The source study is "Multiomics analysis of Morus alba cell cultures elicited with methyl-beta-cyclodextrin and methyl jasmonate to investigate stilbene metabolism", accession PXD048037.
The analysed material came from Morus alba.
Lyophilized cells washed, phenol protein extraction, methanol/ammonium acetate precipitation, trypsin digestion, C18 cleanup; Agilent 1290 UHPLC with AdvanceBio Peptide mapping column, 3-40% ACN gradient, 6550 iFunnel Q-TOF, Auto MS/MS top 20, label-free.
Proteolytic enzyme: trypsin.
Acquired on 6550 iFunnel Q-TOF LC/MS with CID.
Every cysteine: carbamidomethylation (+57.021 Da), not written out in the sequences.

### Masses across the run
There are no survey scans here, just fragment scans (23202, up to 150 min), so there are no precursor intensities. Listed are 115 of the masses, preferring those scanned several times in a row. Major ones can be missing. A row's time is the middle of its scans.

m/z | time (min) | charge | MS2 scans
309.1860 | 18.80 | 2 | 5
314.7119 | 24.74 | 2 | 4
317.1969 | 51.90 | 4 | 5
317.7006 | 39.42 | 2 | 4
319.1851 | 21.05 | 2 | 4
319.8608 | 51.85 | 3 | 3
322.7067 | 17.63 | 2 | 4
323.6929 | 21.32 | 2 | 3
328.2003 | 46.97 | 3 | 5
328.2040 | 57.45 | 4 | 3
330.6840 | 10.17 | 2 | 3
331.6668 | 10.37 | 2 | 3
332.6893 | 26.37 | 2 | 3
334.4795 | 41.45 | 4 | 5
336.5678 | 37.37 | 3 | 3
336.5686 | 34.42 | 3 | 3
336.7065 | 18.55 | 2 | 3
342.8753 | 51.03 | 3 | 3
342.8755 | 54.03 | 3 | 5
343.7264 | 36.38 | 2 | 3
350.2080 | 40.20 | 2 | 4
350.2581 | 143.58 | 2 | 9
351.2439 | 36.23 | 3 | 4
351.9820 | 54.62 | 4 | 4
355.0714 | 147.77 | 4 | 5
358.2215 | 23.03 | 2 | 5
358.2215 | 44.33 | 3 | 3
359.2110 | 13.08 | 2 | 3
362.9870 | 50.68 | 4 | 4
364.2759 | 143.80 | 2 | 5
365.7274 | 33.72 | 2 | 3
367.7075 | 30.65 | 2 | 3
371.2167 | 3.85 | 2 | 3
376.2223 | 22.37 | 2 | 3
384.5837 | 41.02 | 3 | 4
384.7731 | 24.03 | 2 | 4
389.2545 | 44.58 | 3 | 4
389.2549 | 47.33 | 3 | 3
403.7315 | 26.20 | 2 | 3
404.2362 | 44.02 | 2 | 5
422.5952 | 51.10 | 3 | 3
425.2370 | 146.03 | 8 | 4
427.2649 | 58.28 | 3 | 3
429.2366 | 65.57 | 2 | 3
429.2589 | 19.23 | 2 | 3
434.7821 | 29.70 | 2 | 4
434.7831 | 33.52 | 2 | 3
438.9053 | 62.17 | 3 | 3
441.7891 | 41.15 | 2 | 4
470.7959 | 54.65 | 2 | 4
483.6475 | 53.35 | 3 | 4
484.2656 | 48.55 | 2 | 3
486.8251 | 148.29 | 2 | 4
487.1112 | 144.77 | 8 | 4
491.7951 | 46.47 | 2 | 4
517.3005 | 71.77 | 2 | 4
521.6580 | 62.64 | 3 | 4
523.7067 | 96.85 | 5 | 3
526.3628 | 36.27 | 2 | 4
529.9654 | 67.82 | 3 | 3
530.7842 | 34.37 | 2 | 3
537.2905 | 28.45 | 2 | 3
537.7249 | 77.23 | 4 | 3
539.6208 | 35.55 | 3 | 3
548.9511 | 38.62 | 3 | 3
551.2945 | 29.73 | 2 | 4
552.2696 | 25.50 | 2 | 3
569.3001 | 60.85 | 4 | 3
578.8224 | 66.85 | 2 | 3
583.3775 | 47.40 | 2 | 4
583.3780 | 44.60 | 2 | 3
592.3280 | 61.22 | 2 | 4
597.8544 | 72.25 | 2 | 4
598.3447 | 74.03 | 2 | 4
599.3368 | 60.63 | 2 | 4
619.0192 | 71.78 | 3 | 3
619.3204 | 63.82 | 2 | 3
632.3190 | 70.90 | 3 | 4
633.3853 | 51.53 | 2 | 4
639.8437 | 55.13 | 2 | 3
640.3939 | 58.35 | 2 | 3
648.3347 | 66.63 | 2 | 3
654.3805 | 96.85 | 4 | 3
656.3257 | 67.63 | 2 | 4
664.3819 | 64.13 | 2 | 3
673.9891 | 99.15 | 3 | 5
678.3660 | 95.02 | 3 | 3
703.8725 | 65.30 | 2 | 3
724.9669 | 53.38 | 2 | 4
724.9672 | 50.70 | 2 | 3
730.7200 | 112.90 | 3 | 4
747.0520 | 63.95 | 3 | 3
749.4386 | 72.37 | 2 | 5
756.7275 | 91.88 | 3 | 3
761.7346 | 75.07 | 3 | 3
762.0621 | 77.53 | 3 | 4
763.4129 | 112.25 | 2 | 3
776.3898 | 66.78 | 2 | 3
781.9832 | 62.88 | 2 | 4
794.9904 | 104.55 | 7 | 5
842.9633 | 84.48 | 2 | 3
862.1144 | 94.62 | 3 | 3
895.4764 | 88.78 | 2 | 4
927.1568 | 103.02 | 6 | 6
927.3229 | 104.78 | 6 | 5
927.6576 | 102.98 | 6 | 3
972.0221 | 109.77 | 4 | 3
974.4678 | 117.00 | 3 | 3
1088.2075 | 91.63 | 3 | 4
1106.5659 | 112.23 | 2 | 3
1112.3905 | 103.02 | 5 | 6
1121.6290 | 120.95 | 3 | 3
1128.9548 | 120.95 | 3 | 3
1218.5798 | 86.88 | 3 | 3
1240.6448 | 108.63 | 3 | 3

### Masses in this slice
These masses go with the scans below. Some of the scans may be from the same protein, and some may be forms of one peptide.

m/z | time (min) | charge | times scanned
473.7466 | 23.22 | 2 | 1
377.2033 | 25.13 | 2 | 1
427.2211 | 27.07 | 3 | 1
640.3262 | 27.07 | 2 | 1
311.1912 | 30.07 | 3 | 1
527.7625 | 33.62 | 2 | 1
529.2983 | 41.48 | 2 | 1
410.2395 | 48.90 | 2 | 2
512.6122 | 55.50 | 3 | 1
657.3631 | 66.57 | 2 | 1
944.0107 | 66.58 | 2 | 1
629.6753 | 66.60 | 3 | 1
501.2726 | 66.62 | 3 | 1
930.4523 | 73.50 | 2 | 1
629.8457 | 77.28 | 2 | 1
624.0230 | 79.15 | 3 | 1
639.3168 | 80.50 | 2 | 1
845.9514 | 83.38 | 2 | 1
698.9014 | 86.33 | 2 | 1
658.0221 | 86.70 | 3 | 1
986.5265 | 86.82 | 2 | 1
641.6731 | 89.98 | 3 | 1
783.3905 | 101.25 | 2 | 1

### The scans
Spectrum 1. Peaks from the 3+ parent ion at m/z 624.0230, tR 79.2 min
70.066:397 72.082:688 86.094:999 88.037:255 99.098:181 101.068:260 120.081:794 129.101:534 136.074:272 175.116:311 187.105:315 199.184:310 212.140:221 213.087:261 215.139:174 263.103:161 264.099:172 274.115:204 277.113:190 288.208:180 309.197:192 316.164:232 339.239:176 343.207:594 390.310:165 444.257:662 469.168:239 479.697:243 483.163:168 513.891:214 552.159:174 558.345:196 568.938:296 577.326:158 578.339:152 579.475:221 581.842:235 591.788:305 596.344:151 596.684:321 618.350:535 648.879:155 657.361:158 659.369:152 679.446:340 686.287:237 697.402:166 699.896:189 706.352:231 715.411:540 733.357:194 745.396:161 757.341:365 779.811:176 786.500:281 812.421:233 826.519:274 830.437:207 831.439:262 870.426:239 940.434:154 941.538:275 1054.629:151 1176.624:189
ID: KPGVIALFDVDGTLTAPR - 99%
Source protein: Phosphomannomutase (L484_006555, W9RXE2, Morus notabilis)
Explained peaks: 175.116 [y1], 343.207 [y3], 444.257 [y4], 715.411 [y7], 830.437 [y8], 679.446 [b7], 826.519 [b8], 941.538 [b9], 657.361 [b13(2+)], 697.402 [y7-18], 812.421 [y8-18], 618.350 [precursor-17(3+)], 215.139 [internal-TL], 263.103 [internal-FD], 70.066 [Imm-P], 72.082 [Imm-V], 86.094 [Imm-L/I], 120.081 [Imm-F]

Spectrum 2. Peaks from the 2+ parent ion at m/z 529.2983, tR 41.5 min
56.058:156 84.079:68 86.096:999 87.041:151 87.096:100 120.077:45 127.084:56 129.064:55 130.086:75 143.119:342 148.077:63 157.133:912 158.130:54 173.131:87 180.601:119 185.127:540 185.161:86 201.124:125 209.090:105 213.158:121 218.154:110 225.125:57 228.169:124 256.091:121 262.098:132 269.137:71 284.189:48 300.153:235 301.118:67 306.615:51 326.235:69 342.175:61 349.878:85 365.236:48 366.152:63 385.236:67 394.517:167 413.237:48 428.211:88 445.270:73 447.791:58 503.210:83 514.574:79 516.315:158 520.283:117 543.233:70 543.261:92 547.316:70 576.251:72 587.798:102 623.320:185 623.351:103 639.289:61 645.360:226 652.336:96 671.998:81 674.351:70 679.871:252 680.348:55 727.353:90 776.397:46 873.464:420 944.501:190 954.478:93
ID: LADIEANLAK - 99%
Source protein: Protein lap1 (L484_002065, W9RS06, Morus notabilis)
Explained peaks: 218.154 [y2], 445.270 [y4], 516.315 [y5], 645.360 [y6], 873.464 [y8], 944.501 [y9], 185.127 [b2], 300.153 [b3], 413.237 [b4], 727.353 [b7], 130.086 [y1-17], 201.124 [y2-17], 157.133 [a2], 520.283 [precursor-18(2+)], 428.211 [internal-IEAN], 86.096 [Imm-L/I]

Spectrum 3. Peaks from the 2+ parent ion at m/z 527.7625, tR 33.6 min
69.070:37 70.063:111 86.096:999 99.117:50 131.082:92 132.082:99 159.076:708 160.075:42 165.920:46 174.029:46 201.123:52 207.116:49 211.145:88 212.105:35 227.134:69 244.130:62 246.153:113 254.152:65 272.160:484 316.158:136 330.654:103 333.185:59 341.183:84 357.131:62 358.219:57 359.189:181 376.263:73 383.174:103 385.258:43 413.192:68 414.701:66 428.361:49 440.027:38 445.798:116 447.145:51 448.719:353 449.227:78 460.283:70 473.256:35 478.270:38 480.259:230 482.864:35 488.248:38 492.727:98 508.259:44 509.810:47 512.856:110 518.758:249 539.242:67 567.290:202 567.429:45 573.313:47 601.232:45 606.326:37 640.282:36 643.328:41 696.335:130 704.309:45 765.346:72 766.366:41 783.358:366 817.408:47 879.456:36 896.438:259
ID: SALSESFSAR - 99%
Source protein: 2-hydroxyacyl-CoA lyase (L484_027106, W9S901, Morus notabilis)
Explained peaks: 246.153 [y2], 333.185 [y3], 480.259 [y4], 567.290 [y5], 696.335 [y6], 783.358 [y7], 896.438 [y8], 448.719 [y8(2+)], 159.076 [b2], 272.160 [b3], 359.189 [b4], 316.158 [y3-17], 765.346 [y7-18], 383.174 [y7-18(2+)], 254.152 [b3-18], 341.183 [b4-18], 704.309 [b7-18], 131.082 [a2], 518.758 [precursor-18(2+)], 201.123 [internal-LS], 86.096 [Imm-L/I]

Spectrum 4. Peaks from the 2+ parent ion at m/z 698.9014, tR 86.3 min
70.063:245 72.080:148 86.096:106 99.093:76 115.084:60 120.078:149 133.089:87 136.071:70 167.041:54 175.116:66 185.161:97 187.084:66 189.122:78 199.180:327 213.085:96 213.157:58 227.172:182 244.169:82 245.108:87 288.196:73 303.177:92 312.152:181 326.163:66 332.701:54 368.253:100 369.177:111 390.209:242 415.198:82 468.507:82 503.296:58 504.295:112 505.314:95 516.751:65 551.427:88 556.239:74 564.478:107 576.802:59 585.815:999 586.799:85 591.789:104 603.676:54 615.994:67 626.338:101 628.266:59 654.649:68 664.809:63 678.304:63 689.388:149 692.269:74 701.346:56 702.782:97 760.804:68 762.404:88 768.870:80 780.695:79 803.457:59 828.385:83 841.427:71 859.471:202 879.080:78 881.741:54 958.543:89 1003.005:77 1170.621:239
ID: LLPDVGLWLSQR - 99%
Source protein: ATP-dependent 6-phosphofructokinase (PFK, W9RMC9, Morus notabilis)
Explained peaks: 175.116 [y1], 303.177 [y2], 390.209 [y3], 503.296 [y4], 859.471 [y7], 958.543 [y8], 1170.621 [y10], 585.815 [y10(2+)], 227.172 [b2], 576.802 [y10-18(2+)], 199.180 [a2], 213.085 [internal-PD], 312.152 [internal-PDV], 369.177 [internal-PDVG], 70.063 [Imm-P], 72.080 [Imm-V], 86.096 [Imm-L/I]

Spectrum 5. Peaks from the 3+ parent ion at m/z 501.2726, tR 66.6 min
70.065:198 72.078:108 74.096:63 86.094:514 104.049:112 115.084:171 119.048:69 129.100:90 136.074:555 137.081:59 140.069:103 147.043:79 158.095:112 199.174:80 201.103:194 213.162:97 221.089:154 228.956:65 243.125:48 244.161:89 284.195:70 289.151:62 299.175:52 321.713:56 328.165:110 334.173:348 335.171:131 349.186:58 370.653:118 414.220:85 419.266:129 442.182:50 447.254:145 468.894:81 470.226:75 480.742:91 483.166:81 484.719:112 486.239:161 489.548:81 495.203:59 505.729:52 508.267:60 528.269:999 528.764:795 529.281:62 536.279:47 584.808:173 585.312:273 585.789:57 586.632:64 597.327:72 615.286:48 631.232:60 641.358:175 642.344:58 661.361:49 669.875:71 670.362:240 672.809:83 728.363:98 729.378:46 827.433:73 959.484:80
ID: YGLIPMVIEHSSR - 90%
Source protein: ATP-dependent Clp protease proteolytic subunit (L484_018097, W9QVJ2, Morus notabilis)
Explained peaks: 349.186 [y3], 486.239 [y4], 615.286 [y5], 728.363 [y6], 827.433 [y7], 414.220 [y7(2+)], 528.269 [y9(2+)], 584.808 [y10(2+)], 641.358 [y11(2+)], 669.875 [y12(2+)], 221.089 [b2], 334.173 [b3], 447.254 [b4], 158.095 [y1-17], 661.361 [y12-17(2+)], 419.266 [a4], 284.195 [internal-GLI], 328.165 [internal-PMV], 70.065 [Imm-P], 72.078 [Imm-V], 86.094 [Imm-L/I], 136.074 [Imm-Y]

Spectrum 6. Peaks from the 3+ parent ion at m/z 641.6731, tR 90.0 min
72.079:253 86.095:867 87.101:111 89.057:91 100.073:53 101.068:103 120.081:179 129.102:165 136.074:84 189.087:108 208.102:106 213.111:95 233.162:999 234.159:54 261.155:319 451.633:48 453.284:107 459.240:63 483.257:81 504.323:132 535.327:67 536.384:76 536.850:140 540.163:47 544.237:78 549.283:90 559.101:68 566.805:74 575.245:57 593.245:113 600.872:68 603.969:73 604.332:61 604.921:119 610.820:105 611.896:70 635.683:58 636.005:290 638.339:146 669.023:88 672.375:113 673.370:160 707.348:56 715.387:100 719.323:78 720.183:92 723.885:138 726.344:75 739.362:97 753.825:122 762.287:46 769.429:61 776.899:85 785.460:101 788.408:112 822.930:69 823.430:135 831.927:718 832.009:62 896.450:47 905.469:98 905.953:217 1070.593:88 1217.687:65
ID: IFSETQFDAVIHFAGLK - 99%
Source protein: UDP-glucose 4-epimerase (L484_002240, W9RMQ8, Morus notabilis)
Explained peaks: 535.327 [y5], 672.375 [y6], 785.460 [y7], 1070.593 [y10], 1217.687 [y11], 673.370 [y12(2+)], 723.885 [y13(2+)], 788.408 [y14(2+)], 831.927 [y15(2+)], 905.469 [y16(2+)], 261.155 [b2], 129.102 [y1-18], 715.387 [y13-17(2+)], 822.930 [y15-18(2+)], 823.430 [y15-17(2+)], 896.450 [y16-18(2+)], 233.162 [a2], 636.005 [precursor-17(3+)], 72.079 [Imm-V], 86.095 [Imm-L/I], 120.081 [Imm-F]

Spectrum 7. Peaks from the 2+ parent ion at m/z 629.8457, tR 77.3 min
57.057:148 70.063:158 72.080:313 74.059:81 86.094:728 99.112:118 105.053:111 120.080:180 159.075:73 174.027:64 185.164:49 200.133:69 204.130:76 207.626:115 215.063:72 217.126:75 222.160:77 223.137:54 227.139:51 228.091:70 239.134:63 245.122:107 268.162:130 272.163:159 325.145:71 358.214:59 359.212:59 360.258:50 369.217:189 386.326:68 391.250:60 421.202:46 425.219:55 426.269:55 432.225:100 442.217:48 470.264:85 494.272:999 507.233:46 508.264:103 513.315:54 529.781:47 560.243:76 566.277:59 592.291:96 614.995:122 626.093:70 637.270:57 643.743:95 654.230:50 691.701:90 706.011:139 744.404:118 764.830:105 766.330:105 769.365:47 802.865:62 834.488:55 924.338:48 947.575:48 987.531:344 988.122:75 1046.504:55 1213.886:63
ID: TGIPFLPTPMGK - 90%
Source protein: 2-hydroxyacyl-CoA lyase (L484_027106, W9S901, Morus notabilis)
Explained peaks: 204.130 [y2], 432.225 [y4], 987.531 [y9], 494.272 [y9(2+)], 159.075 [b2], 272.163 [b3], 369.217 [b4], 74.059 [a1], 358.214 [internal-IPF], 70.063 [Imm-P], 86.094 [Imm-L/I], 120.080 [Imm-F]

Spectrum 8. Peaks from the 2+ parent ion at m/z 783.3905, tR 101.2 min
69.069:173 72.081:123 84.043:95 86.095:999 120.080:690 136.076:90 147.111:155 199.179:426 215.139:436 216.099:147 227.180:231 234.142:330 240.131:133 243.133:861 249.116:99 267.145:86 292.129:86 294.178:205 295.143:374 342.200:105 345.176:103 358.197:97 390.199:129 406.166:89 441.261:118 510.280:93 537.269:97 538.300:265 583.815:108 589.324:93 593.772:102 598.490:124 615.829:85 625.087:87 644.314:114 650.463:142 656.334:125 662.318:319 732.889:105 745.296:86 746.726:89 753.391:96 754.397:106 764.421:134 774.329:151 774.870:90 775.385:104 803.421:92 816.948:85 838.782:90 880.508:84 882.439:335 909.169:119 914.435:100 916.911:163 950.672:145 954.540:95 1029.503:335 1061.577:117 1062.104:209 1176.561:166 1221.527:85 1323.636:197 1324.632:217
ID: LEFFFETNPFFK - 99%
Source protein: DNA repair protein recA-3-like protein (L484_027294, W9QJR4, Morus notabilis)
Explained peaks: 147.111 [y1], 294.178 [y2], 538.300 [y4], 753.391 [y6], 882.439 [y7], 1029.503 [y8], 1176.561 [y9], 1323.636 [y10], 662.318 [y10(2+)], 243.133 [b2], 390.199 [b3], 537.269 [b4], 914.435 [b7], 215.139 [a2], 774.870 [precursor-17(2+)], 216.099 [internal-TN], 295.143 [internal-FF], 84.043 [Imm-E-18], 86.095 [Imm-L/I], 120.080 [Imm-F], 1324.632 [y10 M+1]

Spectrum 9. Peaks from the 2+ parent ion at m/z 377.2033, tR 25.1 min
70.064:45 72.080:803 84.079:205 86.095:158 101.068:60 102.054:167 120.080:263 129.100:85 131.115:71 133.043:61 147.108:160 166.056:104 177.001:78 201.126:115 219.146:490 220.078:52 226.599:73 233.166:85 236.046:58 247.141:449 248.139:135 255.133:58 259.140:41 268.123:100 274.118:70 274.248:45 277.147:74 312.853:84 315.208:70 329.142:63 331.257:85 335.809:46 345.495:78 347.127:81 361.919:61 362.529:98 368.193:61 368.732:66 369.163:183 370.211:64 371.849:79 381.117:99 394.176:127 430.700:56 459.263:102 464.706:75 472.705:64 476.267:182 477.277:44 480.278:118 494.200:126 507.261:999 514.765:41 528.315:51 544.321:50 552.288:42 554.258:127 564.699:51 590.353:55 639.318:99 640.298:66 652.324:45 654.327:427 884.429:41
ID: not identified

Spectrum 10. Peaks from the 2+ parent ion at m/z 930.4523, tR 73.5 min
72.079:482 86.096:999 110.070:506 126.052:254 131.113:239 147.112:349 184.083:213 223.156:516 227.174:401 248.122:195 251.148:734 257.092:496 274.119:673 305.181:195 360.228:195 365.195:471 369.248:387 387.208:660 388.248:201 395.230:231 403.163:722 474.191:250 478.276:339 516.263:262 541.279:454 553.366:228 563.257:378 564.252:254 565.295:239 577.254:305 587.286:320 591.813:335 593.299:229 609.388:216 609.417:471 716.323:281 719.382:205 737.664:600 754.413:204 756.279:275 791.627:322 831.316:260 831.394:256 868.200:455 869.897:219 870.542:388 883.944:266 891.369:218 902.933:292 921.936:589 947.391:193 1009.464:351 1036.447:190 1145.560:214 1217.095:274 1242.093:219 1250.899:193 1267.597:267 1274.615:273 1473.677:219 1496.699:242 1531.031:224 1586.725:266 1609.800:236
ID: HLNLDFDLITDEETGK - 99%
Source protein: 60S ribosomal protein L9 (L484_000672, W9SMP3, Morus notabilis)
Explained peaks: 147.112 [y1], 305.181 [y3], 563.257 [y5], 1267.597 [y11], 251.148 [b2], 365.195 [b3], 478.276 [b4], 593.299 [b5], 541.279 [b9(2+)], 591.813 [b10(2+)], 223.156 [a2], 921.936 [precursor-17(2+)], 86.096 [Imm-L/I], 110.070 [Imm-H]

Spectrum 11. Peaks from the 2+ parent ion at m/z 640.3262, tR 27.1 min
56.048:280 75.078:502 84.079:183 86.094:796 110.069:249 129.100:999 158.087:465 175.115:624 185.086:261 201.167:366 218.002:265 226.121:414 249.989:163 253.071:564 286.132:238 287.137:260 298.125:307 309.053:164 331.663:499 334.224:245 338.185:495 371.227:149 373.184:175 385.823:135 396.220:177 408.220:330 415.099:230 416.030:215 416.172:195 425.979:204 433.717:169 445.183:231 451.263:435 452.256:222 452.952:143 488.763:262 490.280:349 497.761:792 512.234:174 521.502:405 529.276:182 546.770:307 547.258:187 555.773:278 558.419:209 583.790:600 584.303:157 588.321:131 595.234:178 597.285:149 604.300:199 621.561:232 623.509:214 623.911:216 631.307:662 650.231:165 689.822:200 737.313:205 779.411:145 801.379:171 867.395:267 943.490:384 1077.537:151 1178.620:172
ID: LGDKDYHLYR - 99%
Source protein: Protein groES (L484_013551, W9R2W1, Morus notabilis)
Explained peaks: 338.185 [y2], 451.263 [y3], 588.321 [y4], 433.717 [y6(2+)], 497.761 [y7(2+)], 583.790 [y9(2+)], 488.763 [y7-18(2+)], 546.770 [y8-17(2+)], 396.220 [b4-18], 512.234 [b5-17], 631.307 [precursor-18(2+)], 86.094 [Imm-L/I], 110.069 [Imm-H]

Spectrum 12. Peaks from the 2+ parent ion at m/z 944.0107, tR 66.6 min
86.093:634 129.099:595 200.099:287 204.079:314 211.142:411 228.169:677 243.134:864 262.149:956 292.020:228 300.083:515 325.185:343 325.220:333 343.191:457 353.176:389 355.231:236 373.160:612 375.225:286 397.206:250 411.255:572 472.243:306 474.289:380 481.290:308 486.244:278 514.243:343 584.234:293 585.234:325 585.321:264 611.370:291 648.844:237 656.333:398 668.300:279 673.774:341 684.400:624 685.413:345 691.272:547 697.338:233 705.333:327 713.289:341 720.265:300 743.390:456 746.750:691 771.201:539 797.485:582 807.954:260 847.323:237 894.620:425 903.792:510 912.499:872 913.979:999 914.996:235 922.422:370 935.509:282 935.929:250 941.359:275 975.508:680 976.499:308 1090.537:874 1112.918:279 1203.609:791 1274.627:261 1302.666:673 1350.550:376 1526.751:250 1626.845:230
ID: VKDELVLDGSDIELVSR - 99%
Source protein: 60S ribosomal protein L9 (L484_000672, W9SMP3, Morus notabilis)
Explained peaks: 262.149 [y2], 975.508 [y9], 1090.537 [y10], 1203.609 [y11], 1302.666 [y12], 228.169 [b2], 343.191 [b3], 472.243 [b4], 585.321 [b5], 684.400 [b6], 797.485 [b7], 912.499 [b8], 211.142 [b2-17], 325.185 [b3-18], 935.509 [precursor-17(2+)], 86.093 [Imm-L/I]

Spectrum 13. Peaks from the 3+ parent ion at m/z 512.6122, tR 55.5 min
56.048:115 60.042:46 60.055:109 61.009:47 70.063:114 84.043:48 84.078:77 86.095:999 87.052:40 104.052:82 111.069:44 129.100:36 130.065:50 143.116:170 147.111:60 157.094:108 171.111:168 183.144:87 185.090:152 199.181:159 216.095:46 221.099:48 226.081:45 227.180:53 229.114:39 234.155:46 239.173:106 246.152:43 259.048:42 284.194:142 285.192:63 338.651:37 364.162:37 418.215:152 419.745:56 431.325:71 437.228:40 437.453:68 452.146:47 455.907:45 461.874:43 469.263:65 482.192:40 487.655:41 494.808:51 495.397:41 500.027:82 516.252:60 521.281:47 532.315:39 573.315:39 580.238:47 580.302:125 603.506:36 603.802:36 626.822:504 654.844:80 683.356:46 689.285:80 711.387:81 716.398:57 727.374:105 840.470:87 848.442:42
ID: unidentified

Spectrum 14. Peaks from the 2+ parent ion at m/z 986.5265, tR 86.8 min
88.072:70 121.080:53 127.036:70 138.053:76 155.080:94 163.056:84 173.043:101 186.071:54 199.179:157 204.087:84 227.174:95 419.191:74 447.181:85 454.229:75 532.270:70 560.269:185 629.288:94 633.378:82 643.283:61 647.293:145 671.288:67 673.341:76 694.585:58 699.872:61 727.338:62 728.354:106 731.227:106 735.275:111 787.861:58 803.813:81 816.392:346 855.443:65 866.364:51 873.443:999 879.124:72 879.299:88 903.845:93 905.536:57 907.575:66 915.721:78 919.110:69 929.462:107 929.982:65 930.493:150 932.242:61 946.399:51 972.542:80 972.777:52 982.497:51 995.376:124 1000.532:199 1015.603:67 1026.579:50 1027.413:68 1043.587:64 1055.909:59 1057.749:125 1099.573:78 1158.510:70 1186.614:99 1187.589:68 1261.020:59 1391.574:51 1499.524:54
ID: IIPGYEISVAIPWEGEAK - 90%
Source protein: Activator of 90 kDa heat shock protein ATPase-1-like protein (L484_028032, W9SFX3, Morus notabilis)
Explained peaks: 816.392 [y7], 929.462 [y8], 1099.573 [y10], 1186.614 [y11], 873.443 [y16(2+)], 929.982 [y17(2+)], 227.174 [b2], 972.542 [b9], 1043.587 [b10], 982.497 [y9-18], 199.179 [a2], 560.269 [internal-PGYEI]

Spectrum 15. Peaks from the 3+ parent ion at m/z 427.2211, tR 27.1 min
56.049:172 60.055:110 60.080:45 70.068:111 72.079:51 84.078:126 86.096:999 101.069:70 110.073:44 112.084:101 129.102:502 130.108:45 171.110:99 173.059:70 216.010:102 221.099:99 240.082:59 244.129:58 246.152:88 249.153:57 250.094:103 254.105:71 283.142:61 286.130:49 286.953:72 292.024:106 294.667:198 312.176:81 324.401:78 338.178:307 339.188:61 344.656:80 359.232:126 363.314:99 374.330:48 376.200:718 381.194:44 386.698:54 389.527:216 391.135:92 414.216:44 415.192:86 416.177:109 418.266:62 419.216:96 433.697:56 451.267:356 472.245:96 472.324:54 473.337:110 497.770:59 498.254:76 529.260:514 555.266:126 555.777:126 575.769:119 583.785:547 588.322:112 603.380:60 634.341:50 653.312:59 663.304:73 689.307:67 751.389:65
The same neutral mass as scan 11, in a different charge state and at about the same time. Recurring here: that scan's y2, y3, y4 and y9(2+).
ID: LGDKDYHLYR - 99%
Source protein: Protein groES (L484_013551, W9R2W1, Morus notabilis)
Explained peaks: 338.178 [y2], 451.267 [y3], 588.322 [y4], 294.667 [y4(2+)], 751.389 [y5], 376.200 [y5(2+)], 555.266 [y8(2+)], 583.785 [y9(2+)], 171.110 [b2], 529.260 [b5], 415.192 [b7(2+)], 244.129 [internal-DK], 416.177 [internal-GDKD], 86.096 [Imm-L/I], 110.073 [Imm-H]

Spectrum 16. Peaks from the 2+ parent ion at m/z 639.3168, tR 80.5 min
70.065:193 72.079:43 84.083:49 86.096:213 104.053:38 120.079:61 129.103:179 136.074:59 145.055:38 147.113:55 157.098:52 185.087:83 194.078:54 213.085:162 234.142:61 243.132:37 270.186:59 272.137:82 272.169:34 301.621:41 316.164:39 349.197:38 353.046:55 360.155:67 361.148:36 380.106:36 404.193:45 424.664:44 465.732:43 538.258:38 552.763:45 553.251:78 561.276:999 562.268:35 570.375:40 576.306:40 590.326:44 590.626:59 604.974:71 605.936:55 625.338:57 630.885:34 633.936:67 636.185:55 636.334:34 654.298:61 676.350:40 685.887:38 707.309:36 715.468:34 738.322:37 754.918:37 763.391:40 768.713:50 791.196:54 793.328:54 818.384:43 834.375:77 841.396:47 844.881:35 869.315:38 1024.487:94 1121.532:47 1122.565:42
ID: GVPDFWLNAMK - 85%
Source protein: DNA repair protein recA-3-like protein (L484_027294, W9QJR4, Morus notabilis)
Explained peaks: 147.113 [y1], 349.197 [y3], 576.306 [y5], 1024.487 [y8], 1121.532 [y9], 561.276 [y9(2+)], 157.098 [b2], 552.763 [y9-17(2+)], 129.103 [a2], 213.085 [internal-PD], 360.155 [internal-PDF], 562.268 [internal-DFWL], 70.065 [Imm-P], 72.079 [Imm-V], 86.096 [Imm-L/I], 104.053 [Imm-M], 120.079 [Imm-F]

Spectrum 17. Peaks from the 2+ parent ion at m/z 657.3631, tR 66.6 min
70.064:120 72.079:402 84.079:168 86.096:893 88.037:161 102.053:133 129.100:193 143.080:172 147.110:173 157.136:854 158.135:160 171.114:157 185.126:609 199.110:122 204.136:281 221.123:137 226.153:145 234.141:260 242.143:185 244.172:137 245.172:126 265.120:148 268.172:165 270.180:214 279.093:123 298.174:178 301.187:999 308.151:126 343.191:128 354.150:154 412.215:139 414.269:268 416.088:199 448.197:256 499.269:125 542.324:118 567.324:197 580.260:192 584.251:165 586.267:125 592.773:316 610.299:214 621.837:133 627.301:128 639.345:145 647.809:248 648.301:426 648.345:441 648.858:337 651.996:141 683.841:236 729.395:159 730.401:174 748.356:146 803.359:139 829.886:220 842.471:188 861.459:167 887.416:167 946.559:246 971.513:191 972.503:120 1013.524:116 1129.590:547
ID: AIGTEIEWLPGK - 99%
Source protein: DNA repair protein recA-3-like protein (L484_027294, W9QJR4, Morus notabilis)
Explained peaks: 147.110 [y1], 204.136 [y2], 301.187 [y3], 414.269 [y4], 729.395 [y6], 842.471 [y7], 971.513 [y8], 1129.590 [y10], 621.837 [y11(2+)], 185.126 [b2], 343.191 [b4], 1013.524 [b9], 567.324 [b6-18], 157.136 [a2], 648.345 [precursor-18(2+)], 648.858 [precursor-17(2+)], 70.064 [Imm-P], 84.079 [Imm-K-17], 86.096 [Imm-L/I], 102.053 [Imm-E]

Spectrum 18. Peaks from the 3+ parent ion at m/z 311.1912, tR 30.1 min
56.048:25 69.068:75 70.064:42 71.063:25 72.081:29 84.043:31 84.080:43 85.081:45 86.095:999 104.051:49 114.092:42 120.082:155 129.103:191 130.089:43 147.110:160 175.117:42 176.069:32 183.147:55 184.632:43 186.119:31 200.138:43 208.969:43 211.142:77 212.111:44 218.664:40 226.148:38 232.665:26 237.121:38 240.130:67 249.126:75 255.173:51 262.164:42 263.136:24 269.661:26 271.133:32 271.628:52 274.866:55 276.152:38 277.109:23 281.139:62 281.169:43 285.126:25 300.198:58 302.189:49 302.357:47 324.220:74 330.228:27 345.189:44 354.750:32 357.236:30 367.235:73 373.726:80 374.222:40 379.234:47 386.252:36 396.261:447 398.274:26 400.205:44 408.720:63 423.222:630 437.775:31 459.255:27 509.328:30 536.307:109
ID: GKPIIFEK - 98%
Source protein: Activator of 90 kDa heat shock protein ATPase-1-like protein (L484_028032, W9SFX3, Morus notabilis)
Explained peaks: 147.110 [y1], 276.152 [y2], 423.222 [y3], 536.307 [y4], 373.726 [y6(2+)], 437.775 [y7(2+)], 396.261 [b4], 255.173 [b5(2+)], 129.103 [y1-18], 130.089 [y1-17], 379.234 [b4-17], 183.147 [internal-PI-28], 211.142 [internal-PI], 70.064 [Imm-P], 84.043 [Imm-E-18], 84.080 [Imm-K-17], 86.095 [Imm-L/I], 120.082 [Imm-F]

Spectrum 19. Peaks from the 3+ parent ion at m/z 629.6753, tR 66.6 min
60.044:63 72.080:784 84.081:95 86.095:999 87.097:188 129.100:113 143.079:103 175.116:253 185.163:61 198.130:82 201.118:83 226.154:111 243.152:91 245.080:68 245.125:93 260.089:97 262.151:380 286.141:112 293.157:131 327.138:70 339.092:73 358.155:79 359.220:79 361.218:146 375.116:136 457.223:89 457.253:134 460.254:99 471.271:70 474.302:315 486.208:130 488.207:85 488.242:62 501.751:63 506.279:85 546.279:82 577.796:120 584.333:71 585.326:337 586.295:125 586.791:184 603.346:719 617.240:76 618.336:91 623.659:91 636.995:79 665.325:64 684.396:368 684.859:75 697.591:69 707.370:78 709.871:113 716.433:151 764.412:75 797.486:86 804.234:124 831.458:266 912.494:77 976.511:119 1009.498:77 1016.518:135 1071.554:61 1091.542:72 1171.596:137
The same neutral mass as scan 12, at another charge and at about the same time. The peaks in common include that scan's b5, b6, b7, b8 and y2.
ID: VKDELVLDGSDIELVSR - 99%
Source protein: 60S ribosomal protein L9 (L484_000672, W9SMP3, Morus notabilis)
Explained peaks: 175.116 [y1], 262.151 [y2], 361.218 [y3], 474.302 [y4], 603.346 [y5], 716.433 [y6], 831.458 [y7], 585.326 [b5], 684.396 [b6], 797.486 [b7], 912.494 [b8], 1171.596 [b11], 586.295 [b11(2+)], 707.370 [b13(2+)], 245.125 [y2-17], 764.412 [y14-17(2+)], 623.659 [precursor-18(3+)], 260.089 [internal-DGS], 286.141 [internal-LDG], 375.116 [internal-DGSD], 60.044 [Imm-S], 72.080 [Imm-V], 84.081 [Imm-K-17], 86.095 [Imm-L/I], 87.097 [Imm-L/I M+1]

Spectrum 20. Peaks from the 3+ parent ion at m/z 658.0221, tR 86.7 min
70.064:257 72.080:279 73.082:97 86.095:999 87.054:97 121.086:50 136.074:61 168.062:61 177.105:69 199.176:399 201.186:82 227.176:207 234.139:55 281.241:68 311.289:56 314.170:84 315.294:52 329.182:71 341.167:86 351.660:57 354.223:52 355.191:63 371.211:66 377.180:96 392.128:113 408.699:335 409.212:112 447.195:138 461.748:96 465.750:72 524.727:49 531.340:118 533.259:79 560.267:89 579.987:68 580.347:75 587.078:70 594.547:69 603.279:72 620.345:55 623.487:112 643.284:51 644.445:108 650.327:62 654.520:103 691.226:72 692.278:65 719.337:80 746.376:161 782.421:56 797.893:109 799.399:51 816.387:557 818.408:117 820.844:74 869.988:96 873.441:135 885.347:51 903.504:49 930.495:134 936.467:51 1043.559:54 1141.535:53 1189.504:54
Same neutral mass as scan 14, in a different charge state and at about the same time. Shared peaks include that scan's b2, y7 and y16(2+).
ID: IIPGYEISVAIPWEGEAK - 90%
Source protein: Activator of 90 kDa heat shock protein ATPase-1-like protein (L484_028032, W9SFX3, Morus notabilis)
Explained peaks: 533.259 [y5], 719.337 [y6], 816.387 [y7], 408.699 [y7(2+)], 873.441 [y16(2+)], 227.176 [b2], 329.182 [y3-18], 351.660 [y6-17(2+)], 70.064 [Imm-P], 72.080 [Imm-V], 86.095 [Imm-L/I], 136.074 [Imm-Y]

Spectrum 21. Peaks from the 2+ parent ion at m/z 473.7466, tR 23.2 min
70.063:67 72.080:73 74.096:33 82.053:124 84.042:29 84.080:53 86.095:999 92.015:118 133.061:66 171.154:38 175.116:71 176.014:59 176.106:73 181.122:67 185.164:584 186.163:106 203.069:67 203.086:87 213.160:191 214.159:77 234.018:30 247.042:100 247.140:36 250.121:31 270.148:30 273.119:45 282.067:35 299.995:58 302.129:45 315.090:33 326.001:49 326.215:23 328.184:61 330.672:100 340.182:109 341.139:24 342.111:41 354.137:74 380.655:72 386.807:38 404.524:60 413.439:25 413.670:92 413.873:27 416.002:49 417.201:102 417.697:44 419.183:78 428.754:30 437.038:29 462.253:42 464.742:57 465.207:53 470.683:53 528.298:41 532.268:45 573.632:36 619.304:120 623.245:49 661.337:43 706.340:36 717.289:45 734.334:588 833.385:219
ID: IVDSIEDR - 99%
Source protein: ATP-dependent 6-phosphofructokinase (PFK, W9RMC9, Morus notabilis)
Explained peaks: 175.116 [y1], 419.183 [y3], 532.268 [y4], 619.304 [y5], 734.334 [y6], 833.385 [y7], 417.201 [y7(2+)], 213.160 [b2], 328.184 [b3], 528.298 [b5], 273.119 [y2-17], 717.289 [y6-17], 185.164 [a2], 464.742 [precursor-18(2+)], 72.080 [Imm-V], 84.042 [Imm-E-18], 86.095 [Imm-L/I]

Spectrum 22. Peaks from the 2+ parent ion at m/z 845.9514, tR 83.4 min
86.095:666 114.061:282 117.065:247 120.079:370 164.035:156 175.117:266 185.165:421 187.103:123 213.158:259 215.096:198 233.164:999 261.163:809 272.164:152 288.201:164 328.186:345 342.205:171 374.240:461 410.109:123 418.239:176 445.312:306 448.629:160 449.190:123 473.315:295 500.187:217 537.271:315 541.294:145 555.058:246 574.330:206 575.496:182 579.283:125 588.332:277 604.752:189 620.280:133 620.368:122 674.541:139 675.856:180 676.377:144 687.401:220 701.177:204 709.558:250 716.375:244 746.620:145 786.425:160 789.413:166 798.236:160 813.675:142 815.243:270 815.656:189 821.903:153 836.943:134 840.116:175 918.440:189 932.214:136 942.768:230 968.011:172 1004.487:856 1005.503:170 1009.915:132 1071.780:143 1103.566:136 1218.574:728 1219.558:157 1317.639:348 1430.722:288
ID: FILVDVSEEEIELR - 99%
Source protein: 2-hydroxyacyl-CoA lyase (L484_027106, W9S901, Morus notabilis)
Explained peaks: 175.117 [y1], 288.201 [y2], 1004.487 [y8], 1103.566 [y9], 1218.574 [y10], 1317.639 [y11], 1430.722 [y12], 374.240 [b3], 473.315 [b4], 588.332 [b5], 687.401 [b6], 233.164 [a2], 445.312 [a4], 836.943 [precursor-18(2+)], 185.165 [internal-LV-28], 213.158 [internal-LV], 328.186 [internal-LVD], 86.095 [Imm-L/I], 120.079 [Imm-F]

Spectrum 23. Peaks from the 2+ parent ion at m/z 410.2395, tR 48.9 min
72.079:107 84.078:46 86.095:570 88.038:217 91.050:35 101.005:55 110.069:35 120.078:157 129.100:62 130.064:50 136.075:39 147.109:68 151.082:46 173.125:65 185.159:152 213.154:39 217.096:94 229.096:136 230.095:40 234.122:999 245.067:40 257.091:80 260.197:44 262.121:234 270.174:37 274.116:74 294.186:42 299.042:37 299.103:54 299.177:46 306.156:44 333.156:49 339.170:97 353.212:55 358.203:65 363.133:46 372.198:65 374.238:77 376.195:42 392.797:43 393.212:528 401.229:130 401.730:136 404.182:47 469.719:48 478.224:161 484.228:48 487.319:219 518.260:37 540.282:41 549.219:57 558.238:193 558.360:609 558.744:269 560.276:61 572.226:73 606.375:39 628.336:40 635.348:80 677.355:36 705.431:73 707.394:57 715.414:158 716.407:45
ID: NFAINLK - 98%
Source protein: ATP-dependent 6-phosphofructokinase (PFK, W9RMC9, Morus notabilis)
Explained peaks: 260.197 [y2], 374.238 [y3], 487.319 [y4], 558.360 [y5], 705.431 [y6], 353.212 [y6(2+)], 262.121 [b2], 333.156 [b3], 560.276 [b5], 234.122 [a2], 401.229 [precursor-18(2+)], 401.730 [precursor-17(2+)], 86.095 [Imm-L/I], 120.078 [Imm-F]

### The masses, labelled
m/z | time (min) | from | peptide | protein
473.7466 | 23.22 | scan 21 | IVDSIEDR | PFK
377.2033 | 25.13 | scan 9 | unknown | -
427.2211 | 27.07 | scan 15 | LGDKDYHLYR | Protein groES (W9R2W1)
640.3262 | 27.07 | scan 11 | LGDKDYHLYR | Protein groES (W9R2W1)
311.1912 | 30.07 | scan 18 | GKPIIFEK | Activator of 90 kDa heat shock protein ATPase-1-like protein (W9SFX3)
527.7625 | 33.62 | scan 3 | SALSESFSAR | 2-hydroxyacyl-CoA lyase (W9S901)
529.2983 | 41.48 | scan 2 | LADIEANLAK | Protein lap1 (W9RS06)
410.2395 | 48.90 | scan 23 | NFAINLK | PFK
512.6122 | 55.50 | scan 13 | unknown | -
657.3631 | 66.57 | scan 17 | AIGTEIEWLPGK | DNA repair protein recA-3-like protein (W9QJR4)
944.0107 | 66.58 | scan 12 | VKDELVLDGSDIELVSR | 60S ribosomal protein L9 (W9SMP3)
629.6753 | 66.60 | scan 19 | VKDELVLDGSDIELVSR | 60S ribosomal protein L9 (W9SMP3)
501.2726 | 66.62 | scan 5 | YGLIPMVIEHSSR | ATP-dependent Clp protease proteolytic subunit (W9QVJ2)
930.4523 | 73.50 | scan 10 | HLNLDFDLITDEETGK | 60S ribosomal protein L9 (W9SMP3)
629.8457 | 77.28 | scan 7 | TGIPFLPTPMGK | 2-hydroxyacyl-CoA lyase (W9S901)
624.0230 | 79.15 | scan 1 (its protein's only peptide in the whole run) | KPGVIALFDVDGTLTAPR | Phosphomannomutase (W9RXE2) (rests on one peptide)
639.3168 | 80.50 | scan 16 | GVPDFWLNAMK | DNA repair protein recA-3-like protein (W9QJR4)
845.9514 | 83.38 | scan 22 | FILVDVSEEEIELR | 2-hydroxyacyl-CoA lyase (W9S901)
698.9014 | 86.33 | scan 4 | LLPDVGLWLSQR | PFK
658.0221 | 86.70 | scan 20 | IIPGYEISVAIPWEGEAK | Activator of 90 kDa heat shock protein ATPase-1-like protein (W9SFX3)
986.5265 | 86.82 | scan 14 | IIPGYEISVAIPWEGEAK | Activator of 90 kDa heat shock protein ATPase-1-like protein (W9SFX3)
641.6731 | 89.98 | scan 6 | IFSETQFDAVIHFAGLK | UDP-glucose 4-epimerase (W9RMQ8)
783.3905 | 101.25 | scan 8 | LEFFFETNPFFK | DNA repair protein recA-3-like protein (W9QJR4)

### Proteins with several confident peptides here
- Scans 3, 7 and 22: 3 peptides of 2-hydroxyacyl-CoA lyase (L484_027106, W9S901, Morus notabilis). These scans cover residues 244-255, 305-318 and 540-549 of its 573 residues.
- Scans 4, 21 and 23: 3 peptides of ATP-dependent 6-phosphofructokinase (PFK, W9RMC9, Morus notabilis). These scans cover residues 172-179, 350-361 and 371-377 of its 495 residues.
- Scans 8, 16 and 17: 3 peptides of DNA repair protein recA-3-like protein (L484_027294, W9QJR4, Morus notabilis). These scans cover residues 125-135, 171-182 and 203-214 of its 1301 residues.
- Scans 10, 12 and 19: 2 peptides of 60S ribosomal protein L9 (L484_000672, W9SMP3, Morus notabilis). These scans cover residues 40-55 and 143-159 of its 194 residues.
- Scans 14, 18 and 20: 2 peptides of Activator of 90 kDa heat shock protein ATPase-1-like protein (L484_028032, W9SFX3, Morus notabilis). These scans cover residues 79-96 and 148-155 of its 352 residues.